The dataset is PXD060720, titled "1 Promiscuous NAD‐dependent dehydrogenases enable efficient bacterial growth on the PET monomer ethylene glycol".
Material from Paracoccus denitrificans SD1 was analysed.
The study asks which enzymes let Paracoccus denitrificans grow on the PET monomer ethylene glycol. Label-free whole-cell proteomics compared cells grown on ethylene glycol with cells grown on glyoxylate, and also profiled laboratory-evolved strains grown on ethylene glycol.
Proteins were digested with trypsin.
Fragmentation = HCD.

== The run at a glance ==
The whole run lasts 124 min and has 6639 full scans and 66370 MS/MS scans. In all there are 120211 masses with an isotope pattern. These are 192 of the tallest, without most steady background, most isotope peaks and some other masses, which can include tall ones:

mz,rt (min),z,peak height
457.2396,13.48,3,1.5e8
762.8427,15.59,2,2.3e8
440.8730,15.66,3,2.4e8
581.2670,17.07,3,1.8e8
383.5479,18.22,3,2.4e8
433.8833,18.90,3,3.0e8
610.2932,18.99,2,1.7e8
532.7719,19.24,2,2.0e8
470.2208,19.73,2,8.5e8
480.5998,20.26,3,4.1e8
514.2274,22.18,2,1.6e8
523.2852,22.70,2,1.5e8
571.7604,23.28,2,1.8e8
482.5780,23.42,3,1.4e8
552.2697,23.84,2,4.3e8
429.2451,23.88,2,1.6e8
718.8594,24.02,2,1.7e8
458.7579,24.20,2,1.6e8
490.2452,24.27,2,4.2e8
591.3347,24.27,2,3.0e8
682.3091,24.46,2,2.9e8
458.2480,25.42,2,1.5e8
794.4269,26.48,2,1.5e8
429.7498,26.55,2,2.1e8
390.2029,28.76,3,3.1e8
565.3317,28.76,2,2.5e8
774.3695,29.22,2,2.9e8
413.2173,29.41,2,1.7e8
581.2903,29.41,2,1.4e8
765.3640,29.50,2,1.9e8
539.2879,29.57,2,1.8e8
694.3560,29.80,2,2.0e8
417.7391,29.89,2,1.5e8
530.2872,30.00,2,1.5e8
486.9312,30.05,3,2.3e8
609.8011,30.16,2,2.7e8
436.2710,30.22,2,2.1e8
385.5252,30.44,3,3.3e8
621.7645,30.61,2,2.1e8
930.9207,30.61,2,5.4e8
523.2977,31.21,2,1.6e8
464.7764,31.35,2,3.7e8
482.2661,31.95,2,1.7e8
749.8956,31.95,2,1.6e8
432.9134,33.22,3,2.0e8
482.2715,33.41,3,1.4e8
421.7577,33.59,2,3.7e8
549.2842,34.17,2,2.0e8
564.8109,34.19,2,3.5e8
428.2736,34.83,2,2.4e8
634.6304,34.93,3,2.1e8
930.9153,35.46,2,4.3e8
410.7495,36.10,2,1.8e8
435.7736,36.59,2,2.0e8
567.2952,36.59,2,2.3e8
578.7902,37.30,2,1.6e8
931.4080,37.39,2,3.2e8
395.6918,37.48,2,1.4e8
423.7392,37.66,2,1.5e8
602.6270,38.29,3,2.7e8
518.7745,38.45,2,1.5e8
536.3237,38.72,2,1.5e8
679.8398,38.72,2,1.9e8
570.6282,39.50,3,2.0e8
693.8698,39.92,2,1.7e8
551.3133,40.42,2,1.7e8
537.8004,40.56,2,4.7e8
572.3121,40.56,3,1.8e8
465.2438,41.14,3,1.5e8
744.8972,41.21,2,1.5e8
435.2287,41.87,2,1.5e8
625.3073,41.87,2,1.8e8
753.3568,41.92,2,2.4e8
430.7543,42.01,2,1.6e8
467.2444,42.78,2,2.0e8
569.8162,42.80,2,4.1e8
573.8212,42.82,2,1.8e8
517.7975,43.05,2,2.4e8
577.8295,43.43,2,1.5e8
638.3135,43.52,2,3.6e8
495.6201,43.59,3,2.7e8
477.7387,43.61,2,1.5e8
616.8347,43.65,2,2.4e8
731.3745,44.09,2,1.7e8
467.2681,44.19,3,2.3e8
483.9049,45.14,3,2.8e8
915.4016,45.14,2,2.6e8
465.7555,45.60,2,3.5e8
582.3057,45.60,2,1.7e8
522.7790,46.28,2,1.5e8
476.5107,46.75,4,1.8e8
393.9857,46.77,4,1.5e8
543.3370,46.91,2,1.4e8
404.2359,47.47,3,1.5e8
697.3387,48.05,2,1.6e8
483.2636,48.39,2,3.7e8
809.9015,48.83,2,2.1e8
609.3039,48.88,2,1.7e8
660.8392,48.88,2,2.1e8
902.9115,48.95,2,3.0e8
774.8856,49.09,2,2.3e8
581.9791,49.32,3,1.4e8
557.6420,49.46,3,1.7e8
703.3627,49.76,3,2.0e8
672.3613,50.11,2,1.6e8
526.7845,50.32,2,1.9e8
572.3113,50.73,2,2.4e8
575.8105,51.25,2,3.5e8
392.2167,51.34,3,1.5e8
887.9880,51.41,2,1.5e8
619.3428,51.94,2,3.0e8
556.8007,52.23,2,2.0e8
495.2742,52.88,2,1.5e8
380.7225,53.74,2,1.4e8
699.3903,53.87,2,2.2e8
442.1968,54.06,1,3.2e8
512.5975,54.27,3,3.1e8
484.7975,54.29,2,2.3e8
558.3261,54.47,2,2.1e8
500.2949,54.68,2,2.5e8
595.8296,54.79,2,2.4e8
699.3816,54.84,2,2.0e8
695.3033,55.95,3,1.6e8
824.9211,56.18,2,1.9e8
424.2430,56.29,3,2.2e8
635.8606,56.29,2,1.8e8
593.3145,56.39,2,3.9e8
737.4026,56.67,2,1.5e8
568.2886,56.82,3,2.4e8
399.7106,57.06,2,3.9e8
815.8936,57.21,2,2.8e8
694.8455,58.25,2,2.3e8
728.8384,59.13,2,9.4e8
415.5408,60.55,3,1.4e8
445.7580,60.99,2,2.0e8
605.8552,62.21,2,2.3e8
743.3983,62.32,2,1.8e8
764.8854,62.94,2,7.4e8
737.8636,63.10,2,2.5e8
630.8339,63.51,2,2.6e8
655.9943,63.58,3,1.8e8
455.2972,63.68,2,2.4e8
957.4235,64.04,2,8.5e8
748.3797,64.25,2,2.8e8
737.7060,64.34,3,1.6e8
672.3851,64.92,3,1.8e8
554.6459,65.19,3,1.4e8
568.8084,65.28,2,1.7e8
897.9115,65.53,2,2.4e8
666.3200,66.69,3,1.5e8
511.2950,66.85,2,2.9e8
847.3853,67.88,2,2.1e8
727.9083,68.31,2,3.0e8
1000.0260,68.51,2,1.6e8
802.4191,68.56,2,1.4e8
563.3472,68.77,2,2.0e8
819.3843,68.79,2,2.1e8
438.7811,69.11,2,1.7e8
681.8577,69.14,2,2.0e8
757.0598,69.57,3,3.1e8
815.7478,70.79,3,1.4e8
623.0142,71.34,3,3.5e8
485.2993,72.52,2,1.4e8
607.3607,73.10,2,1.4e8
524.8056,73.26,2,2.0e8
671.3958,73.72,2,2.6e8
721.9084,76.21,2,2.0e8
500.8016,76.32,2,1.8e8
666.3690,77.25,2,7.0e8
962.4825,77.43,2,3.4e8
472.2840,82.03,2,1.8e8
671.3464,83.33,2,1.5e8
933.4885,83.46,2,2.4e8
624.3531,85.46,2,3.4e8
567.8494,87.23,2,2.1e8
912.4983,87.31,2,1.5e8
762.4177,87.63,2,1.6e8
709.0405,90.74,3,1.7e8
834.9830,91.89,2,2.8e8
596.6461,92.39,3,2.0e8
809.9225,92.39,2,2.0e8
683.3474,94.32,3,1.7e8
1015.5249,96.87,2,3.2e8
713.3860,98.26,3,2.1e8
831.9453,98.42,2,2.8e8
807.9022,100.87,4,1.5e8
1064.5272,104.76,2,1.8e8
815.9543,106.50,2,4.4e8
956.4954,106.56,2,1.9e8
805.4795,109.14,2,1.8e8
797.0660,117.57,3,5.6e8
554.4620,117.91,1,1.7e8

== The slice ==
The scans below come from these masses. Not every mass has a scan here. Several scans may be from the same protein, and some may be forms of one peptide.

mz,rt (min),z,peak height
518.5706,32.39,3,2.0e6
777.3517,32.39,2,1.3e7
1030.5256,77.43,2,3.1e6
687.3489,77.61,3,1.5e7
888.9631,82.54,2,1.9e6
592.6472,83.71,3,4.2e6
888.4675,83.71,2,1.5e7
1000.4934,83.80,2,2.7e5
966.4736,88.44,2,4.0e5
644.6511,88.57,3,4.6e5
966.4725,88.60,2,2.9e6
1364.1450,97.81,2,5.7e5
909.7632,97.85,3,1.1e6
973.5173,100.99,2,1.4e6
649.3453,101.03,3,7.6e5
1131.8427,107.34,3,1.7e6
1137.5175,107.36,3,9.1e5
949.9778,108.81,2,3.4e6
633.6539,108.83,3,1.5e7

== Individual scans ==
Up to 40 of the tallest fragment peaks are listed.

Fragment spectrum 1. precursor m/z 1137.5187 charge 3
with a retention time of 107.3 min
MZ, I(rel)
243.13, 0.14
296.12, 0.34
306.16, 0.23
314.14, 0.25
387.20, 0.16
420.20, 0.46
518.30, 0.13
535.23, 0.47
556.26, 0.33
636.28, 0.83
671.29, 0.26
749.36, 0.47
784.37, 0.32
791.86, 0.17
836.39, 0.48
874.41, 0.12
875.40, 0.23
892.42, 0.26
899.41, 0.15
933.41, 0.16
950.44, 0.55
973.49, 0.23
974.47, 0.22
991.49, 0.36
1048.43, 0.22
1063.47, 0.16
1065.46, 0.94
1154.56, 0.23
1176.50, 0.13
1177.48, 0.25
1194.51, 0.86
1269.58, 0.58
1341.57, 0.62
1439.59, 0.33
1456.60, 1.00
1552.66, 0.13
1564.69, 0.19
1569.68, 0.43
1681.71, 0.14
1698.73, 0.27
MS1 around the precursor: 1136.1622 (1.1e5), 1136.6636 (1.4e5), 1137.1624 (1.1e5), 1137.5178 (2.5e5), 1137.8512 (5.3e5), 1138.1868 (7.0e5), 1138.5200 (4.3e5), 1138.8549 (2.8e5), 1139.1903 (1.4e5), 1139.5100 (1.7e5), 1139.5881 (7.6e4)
Sequence: FGTVIENMVYDP[Oxidation]DTLELDFEDNSLTDNMR as its M+1 isotope
Confidence in the match: 0.90
Fragment annotation: 306.16 y2; 420.20 y3; 535.23 y4; 636.28 y5; 749.36 y6; 836.39 y7; 950.44 y8; 1065.46 y9; 1194.51 y10; 1341.57 y11; 671.29 y11²⁺; 1456.60 y12; 1569.68 y13; 1698.73 y14; 518.30 b5; 892.42 b8; 991.49 b9; 1154.56 b10; 1269.58 b11; 933.41 y8-NH3; 1048.43 y9-NH3; 1176.50 y10-H2O; 1177.48 y10-NH3; 1681.71 y14-NH3; 387.20 b4-H2O; 874.41 b8-H2O; 875.40 b8-NH3; 973.49 b9-H2O; 974.47 b9-NH3; 243.13 internal IE

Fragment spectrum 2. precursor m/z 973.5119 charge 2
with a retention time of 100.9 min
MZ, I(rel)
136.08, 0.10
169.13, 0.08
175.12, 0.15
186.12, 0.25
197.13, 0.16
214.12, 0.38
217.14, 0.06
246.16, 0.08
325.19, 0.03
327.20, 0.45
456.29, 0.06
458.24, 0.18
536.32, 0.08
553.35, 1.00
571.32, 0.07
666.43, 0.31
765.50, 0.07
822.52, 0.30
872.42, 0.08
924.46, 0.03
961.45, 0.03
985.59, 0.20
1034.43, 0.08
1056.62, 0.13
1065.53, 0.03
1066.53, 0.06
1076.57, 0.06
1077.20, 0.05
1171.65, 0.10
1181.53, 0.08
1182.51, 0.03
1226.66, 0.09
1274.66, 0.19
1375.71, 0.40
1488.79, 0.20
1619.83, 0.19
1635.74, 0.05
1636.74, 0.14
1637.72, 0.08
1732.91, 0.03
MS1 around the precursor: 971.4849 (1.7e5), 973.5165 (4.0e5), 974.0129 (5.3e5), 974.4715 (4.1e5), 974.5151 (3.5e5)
Sequence: NVIMLTCDAYGVLPPIAR
Confidence in the match: 0.90
Fragment annotation: 175.12 y1; 246.16 y2; 456.29 y4; 553.35 y5; 666.43 y6; 765.50 y7; 822.52 y8; 985.59 y9; 1056.62 y10; 1171.65 y11; 1274.66 y12; 1375.71 y13; 1488.79 y14; 1619.83 y15; 1732.91 y16; 214.12 b2; 327.20 b3; 458.24 b4; 571.32 b5; 961.45 b9; 1181.53 b11; 536.32 y5-NH3; 186.12 a2; 136.08 Imm-Y

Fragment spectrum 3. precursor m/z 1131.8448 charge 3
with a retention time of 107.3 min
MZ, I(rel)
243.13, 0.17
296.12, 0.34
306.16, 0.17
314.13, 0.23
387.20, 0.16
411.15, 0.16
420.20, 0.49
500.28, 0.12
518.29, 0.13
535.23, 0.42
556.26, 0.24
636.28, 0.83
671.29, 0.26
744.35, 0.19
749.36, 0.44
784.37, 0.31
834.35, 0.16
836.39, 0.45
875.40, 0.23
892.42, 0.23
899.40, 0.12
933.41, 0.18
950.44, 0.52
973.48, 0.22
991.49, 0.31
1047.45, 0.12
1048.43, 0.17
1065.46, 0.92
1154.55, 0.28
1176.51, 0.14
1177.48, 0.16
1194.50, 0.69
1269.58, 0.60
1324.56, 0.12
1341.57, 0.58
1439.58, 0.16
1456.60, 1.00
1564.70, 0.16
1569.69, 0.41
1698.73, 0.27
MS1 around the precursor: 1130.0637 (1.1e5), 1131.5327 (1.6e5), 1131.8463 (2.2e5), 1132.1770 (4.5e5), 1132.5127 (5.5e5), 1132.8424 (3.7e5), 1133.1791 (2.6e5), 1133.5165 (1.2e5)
Sequence: FGTVIENMVYDPDTLELDFEDNSLTDNMR
Confidence in the match: 0.99
Fragment annotation: 306.16 y2; 420.20 y3; 535.23 y4; 636.28 y5; 749.36 y6; 836.39 y7; 950.44 y8; 1065.46 y9; 1194.50 y10; 1341.57 y11; 671.29 y11²⁺; 1456.60 y12; 1569.69 y13; 1698.73 y14; 518.29 b5; 892.42 b8; 991.49 b9; 1154.55 b10; 1269.58 b11; 933.41 y8-NH3; 1047.45 y9-H2O; 1177.48 y10-NH3; 1439.58 y12-NH3; 387.20 b4-H2O; 500.28 b5-H2O; 744.35 b7-NH3; 875.40 b8-NH3; 973.48 b9-H2O; 1564.70 b14-H2O; 243.13 internal IE; 296.12 internal PDT-H2O; 314.13 internal PDT; 556.26 internal PDTLE

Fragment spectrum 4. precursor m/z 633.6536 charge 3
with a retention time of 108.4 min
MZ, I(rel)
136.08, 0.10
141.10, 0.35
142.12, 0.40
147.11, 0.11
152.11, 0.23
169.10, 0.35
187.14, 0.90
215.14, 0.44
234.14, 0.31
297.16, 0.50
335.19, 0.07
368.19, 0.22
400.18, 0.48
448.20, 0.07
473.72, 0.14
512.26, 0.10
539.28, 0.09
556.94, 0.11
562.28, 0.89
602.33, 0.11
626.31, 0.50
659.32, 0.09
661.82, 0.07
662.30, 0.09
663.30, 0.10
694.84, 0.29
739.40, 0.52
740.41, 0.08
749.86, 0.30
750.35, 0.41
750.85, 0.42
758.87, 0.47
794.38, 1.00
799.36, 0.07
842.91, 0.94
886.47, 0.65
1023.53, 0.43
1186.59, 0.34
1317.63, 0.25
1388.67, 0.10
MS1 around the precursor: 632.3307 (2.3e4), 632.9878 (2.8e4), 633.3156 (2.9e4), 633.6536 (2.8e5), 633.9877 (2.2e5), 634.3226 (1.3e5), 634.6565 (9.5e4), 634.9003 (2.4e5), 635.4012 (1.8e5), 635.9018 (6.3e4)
Sequence: LTPAQAMYHFLSGFTSK
Confidence in the match: 0.99
Fragment annotation: 147.11 y1; 234.14 y2; 335.19 y3; 539.28 y5; 626.31 y6; 739.40 y7; 886.47 y8; 1023.53 y9; 512.26 y9²⁺; 1186.59 y10; 1317.63 y11; 659.32 y11²⁺; 1388.67 y12; 694.84 y12²⁺; 758.87 y13²⁺; 794.38 y14²⁺; 842.91 y15²⁺; 562.28 y15³⁺; 215.14 b2; 749.86 y13-H2O²⁺; 750.35 y13-NH3²⁺; 187.14 a2; 141.10 internal PA-CO; 169.10 internal PA; 297.16 internal PAQ; 368.19 internal PAQA; 448.20 internal YHF; 662.30 internal PAQAMY; 136.08 Imm-Y

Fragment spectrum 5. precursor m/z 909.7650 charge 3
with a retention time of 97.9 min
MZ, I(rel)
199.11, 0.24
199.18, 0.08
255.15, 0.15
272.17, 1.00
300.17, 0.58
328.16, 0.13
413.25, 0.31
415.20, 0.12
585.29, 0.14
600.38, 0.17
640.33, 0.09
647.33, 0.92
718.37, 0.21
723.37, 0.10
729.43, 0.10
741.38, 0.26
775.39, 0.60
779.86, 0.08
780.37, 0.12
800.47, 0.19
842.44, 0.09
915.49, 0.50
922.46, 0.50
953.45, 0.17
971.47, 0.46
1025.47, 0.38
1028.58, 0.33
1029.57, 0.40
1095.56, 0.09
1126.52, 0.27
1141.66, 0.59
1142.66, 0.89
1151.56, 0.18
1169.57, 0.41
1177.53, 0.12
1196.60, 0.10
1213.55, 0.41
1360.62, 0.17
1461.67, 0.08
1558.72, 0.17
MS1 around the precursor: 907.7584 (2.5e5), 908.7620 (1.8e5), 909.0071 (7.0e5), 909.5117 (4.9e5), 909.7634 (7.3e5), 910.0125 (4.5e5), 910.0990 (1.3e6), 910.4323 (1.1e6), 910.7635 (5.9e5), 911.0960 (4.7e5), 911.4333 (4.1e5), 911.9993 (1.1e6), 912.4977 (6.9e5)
Sequence: TPGTEVGVTEPTPTFSTCFGAPFMPR
Confidence in the match: 0.90
Fragment annotation: 272.17 y2; 647.33 y5; 718.37 y6; 775.39 y7; 922.46 y8; 1025.47 y9; 1126.52 y10; 1213.55 y11; 1360.62 y12; 1461.67 y13; 1558.72 y14; 779.86 y14²⁺; 199.11 b2; 585.29 b6; 741.38 b8; 971.47 b10; 1169.57 b12; 255.15 y2-NH3; 723.37 b8-H2O; 953.45 b10-H2O; 1151.56 b12-H2O; 780.37 y14²⁺+i

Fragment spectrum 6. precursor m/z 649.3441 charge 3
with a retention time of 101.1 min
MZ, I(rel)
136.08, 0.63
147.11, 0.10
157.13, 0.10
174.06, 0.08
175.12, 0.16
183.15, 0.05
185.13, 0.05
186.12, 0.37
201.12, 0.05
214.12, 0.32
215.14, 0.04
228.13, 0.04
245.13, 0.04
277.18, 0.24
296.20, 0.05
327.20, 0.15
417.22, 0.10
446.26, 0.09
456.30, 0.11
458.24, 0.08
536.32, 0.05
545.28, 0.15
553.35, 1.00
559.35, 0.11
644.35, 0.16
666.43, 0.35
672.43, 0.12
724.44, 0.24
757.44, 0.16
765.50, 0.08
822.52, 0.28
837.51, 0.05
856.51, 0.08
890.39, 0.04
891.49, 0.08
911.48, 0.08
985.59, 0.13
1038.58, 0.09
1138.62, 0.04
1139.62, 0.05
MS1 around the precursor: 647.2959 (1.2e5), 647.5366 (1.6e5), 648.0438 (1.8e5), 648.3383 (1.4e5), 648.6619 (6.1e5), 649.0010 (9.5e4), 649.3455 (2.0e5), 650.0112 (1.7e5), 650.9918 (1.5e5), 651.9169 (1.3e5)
Same neutral mass as scan 2, at another charge and at about the same time. Shared peaks include that scan's b4, y1, y4, y5, y6, y7, y8 and y9.
Sequence: NVIMLTCDAYGVLPPIAR
Confidence in the match: 0.90
Fragment annotation: 175.12 y1; 456.30 y4; 553.35 y5; 277.18 y5²⁺; 666.43 y6; 765.50 y7; 822.52 y8; 985.59 y9; 214.12 b2; 327.20 b3; 458.24 b4; 536.32 y5-NH3; 186.12 a2; 157.13 internal IA-CO; 185.13 internal IA; 215.14 internal LT; 245.13 internal IM; 136.08 Imm-Y

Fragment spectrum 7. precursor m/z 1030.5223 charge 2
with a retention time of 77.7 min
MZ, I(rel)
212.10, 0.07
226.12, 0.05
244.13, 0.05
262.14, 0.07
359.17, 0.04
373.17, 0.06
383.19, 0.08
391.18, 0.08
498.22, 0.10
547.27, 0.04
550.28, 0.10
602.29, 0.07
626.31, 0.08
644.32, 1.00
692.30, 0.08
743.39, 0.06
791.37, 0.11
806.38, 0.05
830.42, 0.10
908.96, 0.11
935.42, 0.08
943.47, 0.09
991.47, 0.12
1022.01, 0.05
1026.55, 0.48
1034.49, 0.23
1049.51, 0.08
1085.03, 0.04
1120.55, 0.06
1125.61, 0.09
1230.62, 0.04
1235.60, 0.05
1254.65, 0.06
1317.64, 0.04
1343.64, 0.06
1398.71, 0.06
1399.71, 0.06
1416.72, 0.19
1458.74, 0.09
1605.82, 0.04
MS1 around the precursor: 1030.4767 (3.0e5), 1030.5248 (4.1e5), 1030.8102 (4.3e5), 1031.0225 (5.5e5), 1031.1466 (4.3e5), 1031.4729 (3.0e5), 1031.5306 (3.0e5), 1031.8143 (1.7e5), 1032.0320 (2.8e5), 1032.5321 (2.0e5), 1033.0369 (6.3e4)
Sequence: KDPNFGFEVPVSVPGVEDK
Confidence in the match: 0.99
Fragment annotation: 262.14 y2; 391.18 y3; 547.27 y5; 644.32 y6; 743.39 y7; 830.42 y8; 1026.55 y10; 1125.61 y11; 1254.65 y12; 1458.74 y14; 1605.82 y15; 908.96 y17²⁺; 244.13 b2; 602.29 b5; 806.38 b7; 935.42 b8; 1034.49 b9; 1230.62 b11; 1317.64 b12; 1416.72 b13; 373.17 y3-H2O; 626.31 y6-H2O; 226.12 b2-H2O; 1398.71 b13-H2O; 1022.01 prec-NH3²⁺; 212.10 internal PN; 359.17 internal PNF; 383.19 internal PGVE; 498.22 internal PGVED; 692.30 internal PNFGFE; 1399.71 b13-H2O+i

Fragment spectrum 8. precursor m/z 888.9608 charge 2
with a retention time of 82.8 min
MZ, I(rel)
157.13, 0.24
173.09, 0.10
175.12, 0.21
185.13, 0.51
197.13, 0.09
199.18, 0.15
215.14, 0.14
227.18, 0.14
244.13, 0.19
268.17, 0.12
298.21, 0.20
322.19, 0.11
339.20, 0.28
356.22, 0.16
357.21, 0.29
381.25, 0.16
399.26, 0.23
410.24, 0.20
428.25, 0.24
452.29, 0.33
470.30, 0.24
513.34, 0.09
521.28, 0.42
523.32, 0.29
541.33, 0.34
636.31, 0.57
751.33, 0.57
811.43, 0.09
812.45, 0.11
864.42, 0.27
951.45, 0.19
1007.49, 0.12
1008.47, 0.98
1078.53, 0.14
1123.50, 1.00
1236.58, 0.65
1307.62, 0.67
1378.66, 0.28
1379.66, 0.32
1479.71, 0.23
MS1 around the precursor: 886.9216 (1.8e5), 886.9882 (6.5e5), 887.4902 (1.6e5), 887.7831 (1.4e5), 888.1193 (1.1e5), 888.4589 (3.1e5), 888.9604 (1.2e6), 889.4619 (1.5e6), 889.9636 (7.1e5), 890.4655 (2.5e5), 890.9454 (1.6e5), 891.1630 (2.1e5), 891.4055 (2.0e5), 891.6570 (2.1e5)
Sequence: ALLTAALDGSLN[Deamidated]DAQFR
Confidence in the match: 0.99
Fragment annotation: 175.12 y1; 322.19 y2; 521.28 y4; 636.31 y5; 751.33 y6; 864.42 y7; 951.45 y8; 1008.47 y9; 1123.50 y10; 1236.58 y11; 1307.62 y12; 1378.66 y13; 1479.71 y14; 185.13 b2; 298.21 b3; 399.26 b4; 470.30 b5; 541.33 b6; 381.25 b4-H2O; 452.29 b5-H2O; 523.32 b6-H2O; 157.13 a2; 513.34 a6; 173.09 internal TA; 197.13 internal LT-H2O; 199.18 internal LL-CO; 215.14 internal LT; 227.18 internal LL; 244.13 internal TAA; 357.21 internal LTAA; 1379.66 y13+i

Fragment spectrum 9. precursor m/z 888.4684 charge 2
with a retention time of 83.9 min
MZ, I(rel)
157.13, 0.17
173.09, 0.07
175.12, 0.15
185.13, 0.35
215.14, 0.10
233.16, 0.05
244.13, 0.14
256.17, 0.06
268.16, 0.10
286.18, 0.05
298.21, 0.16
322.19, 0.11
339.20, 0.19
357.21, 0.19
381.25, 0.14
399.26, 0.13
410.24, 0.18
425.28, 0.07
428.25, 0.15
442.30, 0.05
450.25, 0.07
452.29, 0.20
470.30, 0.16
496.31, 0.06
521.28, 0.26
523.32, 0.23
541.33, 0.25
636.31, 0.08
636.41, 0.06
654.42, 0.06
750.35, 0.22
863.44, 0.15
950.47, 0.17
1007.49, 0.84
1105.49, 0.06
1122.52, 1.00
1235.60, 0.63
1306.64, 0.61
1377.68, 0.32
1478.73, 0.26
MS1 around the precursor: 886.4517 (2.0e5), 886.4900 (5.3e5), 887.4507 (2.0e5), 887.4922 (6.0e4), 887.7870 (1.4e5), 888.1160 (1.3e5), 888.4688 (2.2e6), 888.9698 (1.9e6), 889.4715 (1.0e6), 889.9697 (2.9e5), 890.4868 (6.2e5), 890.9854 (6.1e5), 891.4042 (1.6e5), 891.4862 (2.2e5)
Relative to scan 8, this peptide measures about 0.98 Da lighter. Recurring here: scan 8's b3, b4, b5, b6, y1, y2, y4 and y5. Moved by the same mass: that scan's y6 to 750.35, y7 to 863.44, y8 to 950.47, y9 to 1007.49, y10 to 1122.52.
Sequence: ALLTAALDGSLNDAQFR
Confidence in the match: 0.99
Fragment annotation: 175.12 y1; 322.19 y2; 450.25 y3; 521.28 y4; 636.31 y5; 750.35 y6; 863.44 y7; 950.47 y8; 1007.49 y9; 1122.52 y10; 1235.60 y11; 1306.64 y12; 1377.68 y13; 1478.73 y14; 185.13 b2; 298.21 b3; 399.26 b4; 470.30 b5; 541.33 b6; 654.42 b7; 1105.49 y10-NH3; 381.25 b4-H2O; 452.29 b5-H2O; 523.32 b6-H2O; 636.41 b7-H2O; 157.13 a2; 442.30 a5; 173.09 internal TA; 215.14 internal LT; 244.13 internal TAA; 256.17 internal AAL; 268.16 internal LTA-H2O; 286.18 internal LTA; 357.21 internal LTAA

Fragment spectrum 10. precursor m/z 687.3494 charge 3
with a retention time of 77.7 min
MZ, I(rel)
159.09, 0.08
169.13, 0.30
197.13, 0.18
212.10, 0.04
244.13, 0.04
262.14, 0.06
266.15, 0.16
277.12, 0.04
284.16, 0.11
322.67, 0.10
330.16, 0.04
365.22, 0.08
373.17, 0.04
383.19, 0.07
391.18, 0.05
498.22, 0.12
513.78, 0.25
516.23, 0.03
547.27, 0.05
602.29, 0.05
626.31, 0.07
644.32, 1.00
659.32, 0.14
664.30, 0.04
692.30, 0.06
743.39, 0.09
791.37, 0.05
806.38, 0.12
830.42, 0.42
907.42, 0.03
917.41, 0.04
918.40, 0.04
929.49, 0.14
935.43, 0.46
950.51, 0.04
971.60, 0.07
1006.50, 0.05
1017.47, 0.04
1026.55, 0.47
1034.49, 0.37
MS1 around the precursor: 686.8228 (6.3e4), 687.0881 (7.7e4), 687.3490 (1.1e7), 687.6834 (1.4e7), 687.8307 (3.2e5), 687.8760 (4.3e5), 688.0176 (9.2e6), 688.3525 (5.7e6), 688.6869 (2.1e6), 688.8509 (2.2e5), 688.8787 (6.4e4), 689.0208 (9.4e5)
Same neutral mass as scan 7, at another charge and at about the same time. The peaks in common include scan 7's b9, y2, y3, y5, y6, y7, y8 and y10.
Sequence: KDPNFGFEVPVSVPGVEDK
Confidence in the match: 0.99
Fragment annotation: 262.14 y2; 391.18 y3; 547.27 y5; 644.32 y6; 322.67 y6²⁺; 743.39 y7; 830.42 y8; 929.49 y9; 1026.55 y10; 513.78 y10²⁺; 244.13 b2; 602.29 b5; 659.32 b6; 330.16 b6²⁺; 806.38 b7; 935.43 b8; 1034.49 b9; 373.17 y3-H2O; 626.31 y6-H2O; 917.41 b8-H2O; 918.40 b8-NH3; 1017.47 b9-NH3; 907.42 a8; 1006.50 a9; 169.13 internal VP-CO; 197.13 internal VP; 212.10 internal PN; 266.15 internal PVS-H2O; 277.12 internal FE; 284.16 internal PVS; 498.22 internal PGVED; 692.30 internal PNFGFE

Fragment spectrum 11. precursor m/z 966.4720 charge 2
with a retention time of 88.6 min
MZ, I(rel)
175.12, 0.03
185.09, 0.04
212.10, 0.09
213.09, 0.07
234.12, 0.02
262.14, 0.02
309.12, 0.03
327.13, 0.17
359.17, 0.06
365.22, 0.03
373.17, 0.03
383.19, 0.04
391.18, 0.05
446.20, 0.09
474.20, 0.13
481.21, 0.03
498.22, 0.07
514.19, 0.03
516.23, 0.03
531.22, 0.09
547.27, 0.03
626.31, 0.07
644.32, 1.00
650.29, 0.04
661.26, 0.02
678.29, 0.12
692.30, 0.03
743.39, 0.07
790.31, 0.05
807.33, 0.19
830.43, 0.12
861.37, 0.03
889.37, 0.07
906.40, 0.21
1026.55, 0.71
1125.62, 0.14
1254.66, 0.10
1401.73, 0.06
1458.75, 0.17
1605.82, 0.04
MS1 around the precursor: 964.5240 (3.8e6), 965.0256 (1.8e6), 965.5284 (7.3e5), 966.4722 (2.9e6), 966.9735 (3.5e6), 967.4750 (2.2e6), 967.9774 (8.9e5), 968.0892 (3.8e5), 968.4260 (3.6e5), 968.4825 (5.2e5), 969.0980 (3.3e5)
Compared with scan 10, the neutral mass is about 128.10 Da lighter. Shared peaks include that scan's y2, y3, y5, y6, y7, y8 and y10. Shifted by that mass: that scan's b5 to 474.20 (b4 here), b6 to 531.22 (b5 here), b7 to 678.29 (b6 here), b8 to 807.33 (b7 here), b9 to 906.40 (b8 here).
Sequence: DPNFGFEVPVSVPGVEDK
Confidence in the match: 0.99
Fragment annotation: 262.14 y2; 391.18 y3; 547.27 y5; 644.32 y6; 743.39 y7; 830.43 y8; 1026.55 y10; 1125.62 y11; 1254.66 y12; 1401.73 y13; 1458.75 y14; 1605.82 y15; 213.09 b2; 327.13 b3; 474.20 b4; 531.22 b5; 678.29 b6; 807.33 b7; 906.40 b8; 373.17 y3-H2O; 626.31 y6-H2O; 309.12 b3-H2O; 514.19 b5-NH3; 661.26 b6-NH3; 790.31 b7-NH3; 889.37 b8-NH3; 185.09 a2; 446.20 a4; 650.29 a6; 212.10 internal PN; 359.17 internal PNF; 481.21 internal FGFE; 498.22 internal PGVED; 692.30 internal PNFGFE

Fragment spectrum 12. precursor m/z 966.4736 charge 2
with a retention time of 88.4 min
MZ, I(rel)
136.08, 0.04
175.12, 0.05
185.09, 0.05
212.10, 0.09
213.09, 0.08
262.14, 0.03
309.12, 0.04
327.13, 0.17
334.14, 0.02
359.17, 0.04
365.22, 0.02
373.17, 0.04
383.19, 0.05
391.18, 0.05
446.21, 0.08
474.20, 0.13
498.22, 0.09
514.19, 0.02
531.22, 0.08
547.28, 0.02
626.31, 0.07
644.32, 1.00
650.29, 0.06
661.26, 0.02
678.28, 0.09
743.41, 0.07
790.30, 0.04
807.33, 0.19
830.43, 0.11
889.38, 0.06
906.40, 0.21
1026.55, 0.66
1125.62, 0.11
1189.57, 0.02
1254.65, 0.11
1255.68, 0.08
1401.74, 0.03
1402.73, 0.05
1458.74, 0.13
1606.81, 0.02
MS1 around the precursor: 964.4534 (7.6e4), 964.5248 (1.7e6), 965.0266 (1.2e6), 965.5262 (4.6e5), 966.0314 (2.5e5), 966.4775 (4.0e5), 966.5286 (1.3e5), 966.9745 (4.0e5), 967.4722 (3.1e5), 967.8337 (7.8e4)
Same precursor as scan 11 and at about the same time. Recurring here: that scan's y5, y6, y8, y10, y11, y12, y13 and y14.
Sequence: DPNFGFEVPVSVPGVEDK
Confidence in the match: 0.99
Fragment annotation: 262.14 y2; 391.18 y3; 547.28 y5; 644.32 y6; 830.43 y8; 1026.55 y10; 1125.62 y11; 1254.65 y12; 1401.74 y13; 1458.74 y14; 213.09 b2; 327.13 b3; 474.20 b4; 531.22 b5; 678.28 b6; 807.33 b7; 906.40 b8; 373.17 y3-H2O; 626.31 y6-H2O; 309.12 b3-H2O; 514.19 b5-NH3; 661.26 b6-NH3; 790.30 b7-NH3; 889.38 b8-NH3; 185.09 a2; 446.21 a4; 650.29 a6; 212.10 internal PN; 334.14 internal GFE; 359.17 internal PNF; 383.19 internal PGVE; 498.22 internal PGVED

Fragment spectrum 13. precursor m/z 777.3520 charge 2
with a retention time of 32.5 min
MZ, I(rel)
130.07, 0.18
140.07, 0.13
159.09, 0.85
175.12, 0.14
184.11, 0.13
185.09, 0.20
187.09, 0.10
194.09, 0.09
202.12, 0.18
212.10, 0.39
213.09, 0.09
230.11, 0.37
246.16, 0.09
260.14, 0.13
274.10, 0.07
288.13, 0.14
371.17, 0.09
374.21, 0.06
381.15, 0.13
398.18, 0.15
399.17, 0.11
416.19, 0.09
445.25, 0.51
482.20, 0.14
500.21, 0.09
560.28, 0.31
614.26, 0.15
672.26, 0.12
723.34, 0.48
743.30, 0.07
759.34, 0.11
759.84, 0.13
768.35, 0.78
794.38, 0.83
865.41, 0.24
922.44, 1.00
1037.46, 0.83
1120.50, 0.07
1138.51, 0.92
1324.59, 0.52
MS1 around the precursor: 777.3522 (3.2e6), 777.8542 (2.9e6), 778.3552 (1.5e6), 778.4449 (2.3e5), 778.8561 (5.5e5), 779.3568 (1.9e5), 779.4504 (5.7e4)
Sequence: QTWTDGAAYDAQAR
Confidence in the match: 0.99
Fragment annotation: 175.12 y1; 246.16 y2; 374.21 y3; 445.25 y4; 560.28 y5; 723.34 y6; 794.38 y7; 865.41 y8; 922.44 y9; 1037.46 y10; 1138.51 y11; 1324.59 y12; 230.11 b2; 416.19 b3; 1120.50 y11-H2O; 212.10 b2-H2O; 213.09 b2-NH3; 398.18 b3-H2O; 399.17 b3-NH3; 500.21 b4-NH3; 614.26 b5-H2O; 672.26 b6-NH3; 743.30 b7-NH3; 202.12 a2; 768.35 prec-H2O²⁺; 260.14 internal TW-CO; 274.10 internal TDG; 288.13 internal TW; 159.09 Imm-W

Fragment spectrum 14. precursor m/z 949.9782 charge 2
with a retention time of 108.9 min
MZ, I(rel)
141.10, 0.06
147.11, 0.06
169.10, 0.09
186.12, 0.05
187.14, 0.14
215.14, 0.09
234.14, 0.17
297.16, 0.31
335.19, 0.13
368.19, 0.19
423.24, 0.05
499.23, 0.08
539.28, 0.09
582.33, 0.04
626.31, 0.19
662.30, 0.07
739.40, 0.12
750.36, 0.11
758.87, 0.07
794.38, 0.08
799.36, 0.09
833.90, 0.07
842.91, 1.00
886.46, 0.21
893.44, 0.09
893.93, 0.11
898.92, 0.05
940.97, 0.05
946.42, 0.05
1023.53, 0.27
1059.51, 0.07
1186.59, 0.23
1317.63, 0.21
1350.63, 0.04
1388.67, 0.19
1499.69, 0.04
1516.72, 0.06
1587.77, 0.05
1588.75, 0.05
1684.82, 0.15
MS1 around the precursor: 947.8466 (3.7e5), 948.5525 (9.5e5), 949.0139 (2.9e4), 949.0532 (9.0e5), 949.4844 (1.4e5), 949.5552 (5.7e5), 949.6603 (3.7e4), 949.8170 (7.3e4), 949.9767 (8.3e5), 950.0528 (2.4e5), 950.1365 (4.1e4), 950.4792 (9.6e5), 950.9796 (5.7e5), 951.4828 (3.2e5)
The same neutral mass as scan 4, at another charge. The peaks in common include scan 4's y8, y9, y10, y11, y12, y13²⁺, y14²⁺ and y15²⁺.
Sequence: LTPAQAMYHFLSGFTSK
Confidence in the match: 0.99
Fragment annotation: 147.11 y1; 234.14 y2; 335.19 y3; 539.28 y5; 626.31 y6; 739.40 y7; 886.46 y8; 1023.53 y9; 1186.59 y10; 1317.63 y11; 1388.67 y12; 1516.72 y13; 758.87 y13²⁺; 1587.77 y14; 794.38 y14²⁺; 1684.82 y15; 842.91 y15²⁺; 893.44 y16²⁺; 215.14 b2; 582.33 b6; 1499.69 y13-NH3; 750.36 y13-NH3²⁺; 833.90 y15-H2O²⁺; 187.14 a2; 940.97 prec-H2O²⁺; 141.10 internal PA-CO; 169.10 internal PA; 297.16 internal PAQ; 368.19 internal PAQA; 499.23 internal PAQAM; 662.30 internal PAQAMY; 893.93 y16²⁺+i

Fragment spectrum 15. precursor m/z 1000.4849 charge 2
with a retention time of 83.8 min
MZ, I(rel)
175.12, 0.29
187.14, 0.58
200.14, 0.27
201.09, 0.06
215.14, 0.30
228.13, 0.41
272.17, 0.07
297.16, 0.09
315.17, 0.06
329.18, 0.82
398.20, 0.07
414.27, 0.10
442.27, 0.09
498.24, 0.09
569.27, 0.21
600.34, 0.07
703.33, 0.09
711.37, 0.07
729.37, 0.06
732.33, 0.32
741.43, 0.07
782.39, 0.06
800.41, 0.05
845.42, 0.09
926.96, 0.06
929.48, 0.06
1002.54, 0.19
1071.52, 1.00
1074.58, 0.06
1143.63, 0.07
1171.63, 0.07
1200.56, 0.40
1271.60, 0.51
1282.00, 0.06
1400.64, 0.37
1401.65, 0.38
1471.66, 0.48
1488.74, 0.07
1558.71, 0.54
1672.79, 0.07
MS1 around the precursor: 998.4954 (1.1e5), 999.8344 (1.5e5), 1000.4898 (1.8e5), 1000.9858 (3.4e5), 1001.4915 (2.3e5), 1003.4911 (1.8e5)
Sequence: TINLSAEAEPEIYATCFK
Confidence in the match: 0.90
Fragment annotation: 498.24 y4; 569.27 y5; 732.33 y6; 845.42 y7; 1071.52 y9; 1200.56 y10; 1271.60 y11; 1400.64 y12; 1471.66 y13; 1558.71 y14; 215.14 b2; 329.18 b3; 442.27 b4; 600.34 b6; 729.37 b7; 800.41 b8; 711.37 b7-H2O; 782.39 b8-H2O; 187.14 a2; 414.27 a4; 200.14 internal IN-CO; 201.09 internal AE; 228.13 internal IN; 297.16 internal NLS-H2O; 315.17 internal NLS; 1401.65 y12+i

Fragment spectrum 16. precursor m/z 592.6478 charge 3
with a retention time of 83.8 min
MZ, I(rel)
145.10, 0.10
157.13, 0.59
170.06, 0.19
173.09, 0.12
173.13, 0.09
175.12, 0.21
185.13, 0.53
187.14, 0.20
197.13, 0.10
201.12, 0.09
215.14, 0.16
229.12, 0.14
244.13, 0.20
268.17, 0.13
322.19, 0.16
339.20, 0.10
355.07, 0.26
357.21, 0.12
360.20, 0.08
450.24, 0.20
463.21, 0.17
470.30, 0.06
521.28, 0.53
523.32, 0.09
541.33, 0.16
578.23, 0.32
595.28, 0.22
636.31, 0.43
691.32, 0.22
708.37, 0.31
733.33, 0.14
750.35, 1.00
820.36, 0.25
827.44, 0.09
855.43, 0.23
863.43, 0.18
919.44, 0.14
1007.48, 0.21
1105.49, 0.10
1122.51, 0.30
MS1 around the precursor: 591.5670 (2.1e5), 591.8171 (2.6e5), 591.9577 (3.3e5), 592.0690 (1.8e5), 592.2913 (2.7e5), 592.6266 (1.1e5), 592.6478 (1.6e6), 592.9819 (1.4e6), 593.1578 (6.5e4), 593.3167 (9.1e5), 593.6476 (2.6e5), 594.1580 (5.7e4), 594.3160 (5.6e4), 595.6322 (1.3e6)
Same neutral mass as scan 9, in a different charge state and at about the same time. Shared peaks include that scan's y2, y3, y4, y5, y6, y7, y9 and y10.
Sequence: ALLTAALDGSLNDAQFR
Confidence in the match: 0.99
Fragment annotation: 175.12 y1; 322.19 y2; 450.24 y3; 521.28 y4; 636.31 y5; 750.35 y6; 863.43 y7; 1007.48 y9; 1122.51 y10; 185.13 b2; 470.30 b5; 541.33 b6; 733.33 y6-NH3; 1105.49 y10-NH3; 523.32 b6-H2O; 157.13 a2; 145.10 internal TA-CO; 173.09 internal TA; 173.13 internal SL-CO; 187.14 internal LT-CO; 197.13 internal LT-H2O; 201.12 internal SL; 215.14 internal LT; 229.12 internal LD; 244.13 internal TAA; 357.21 internal LTAA

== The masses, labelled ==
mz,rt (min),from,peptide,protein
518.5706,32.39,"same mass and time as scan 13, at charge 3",QTWTDGAAYDAQAR,pckA
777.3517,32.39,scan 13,QTWTDGAAYDAQAR,pckA
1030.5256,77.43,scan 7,KDPNFGFEVPVSVPGVEDK,pckA
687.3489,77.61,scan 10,KDPNFGFEVPVSVPGVEDK,pckA
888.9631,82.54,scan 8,ALLTAALDGSLN[Deamidated]DAQFR,pckA
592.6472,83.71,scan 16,ALLTAALDGSLNDAQFR,pckA
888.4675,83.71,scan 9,ALLTAALDGSLNDAQFR,pckA
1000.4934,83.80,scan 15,TINLSAEAEPEIYATCFK,pckA
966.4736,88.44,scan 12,DPNFGFEVPVSVPGVEDK,pckA
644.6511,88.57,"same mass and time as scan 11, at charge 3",DPNFGFEVPVSVPGVEDK,pckA
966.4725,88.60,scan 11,DPNFGFEVPVSVPGVEDK,pckA
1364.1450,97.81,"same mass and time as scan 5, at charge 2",TPGTEVGVTEPTPTFSTCFGAPFMPR,pckA
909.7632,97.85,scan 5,TPGTEVGVTEPTPTFSTCFGAPFMPR,pckA
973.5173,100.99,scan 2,NVIMLTCDAYGVLPPIAR,pckA
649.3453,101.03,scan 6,NVIMLTCDAYGVLPPIAR,pckA
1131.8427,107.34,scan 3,FGTVIENMVYDPDTLELDFEDNSLTDNMR,pckA
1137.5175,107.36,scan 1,FGTVIENMVYDP[Oxidation]DTLELDFEDNSLTDNMR as its M+1 isotope,pckA
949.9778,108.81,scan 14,LTPAQAMYHFLSGFTSK,pckA
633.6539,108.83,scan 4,LTPAQAMYHFLSGFTSK,pckA

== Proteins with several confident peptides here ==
- Scans 1, 2, 3, 4, 5, 6, 7, 8, 9, 10, 11, 12, 13, 14, 15 and 16: 9 peptides of Phosphoenolpyruvate carboxykinase (ATP) (pckA, A1B5Z2). These scans cover residues 278-324, 346-406, 451-486 and 492-505 of its 532 residues.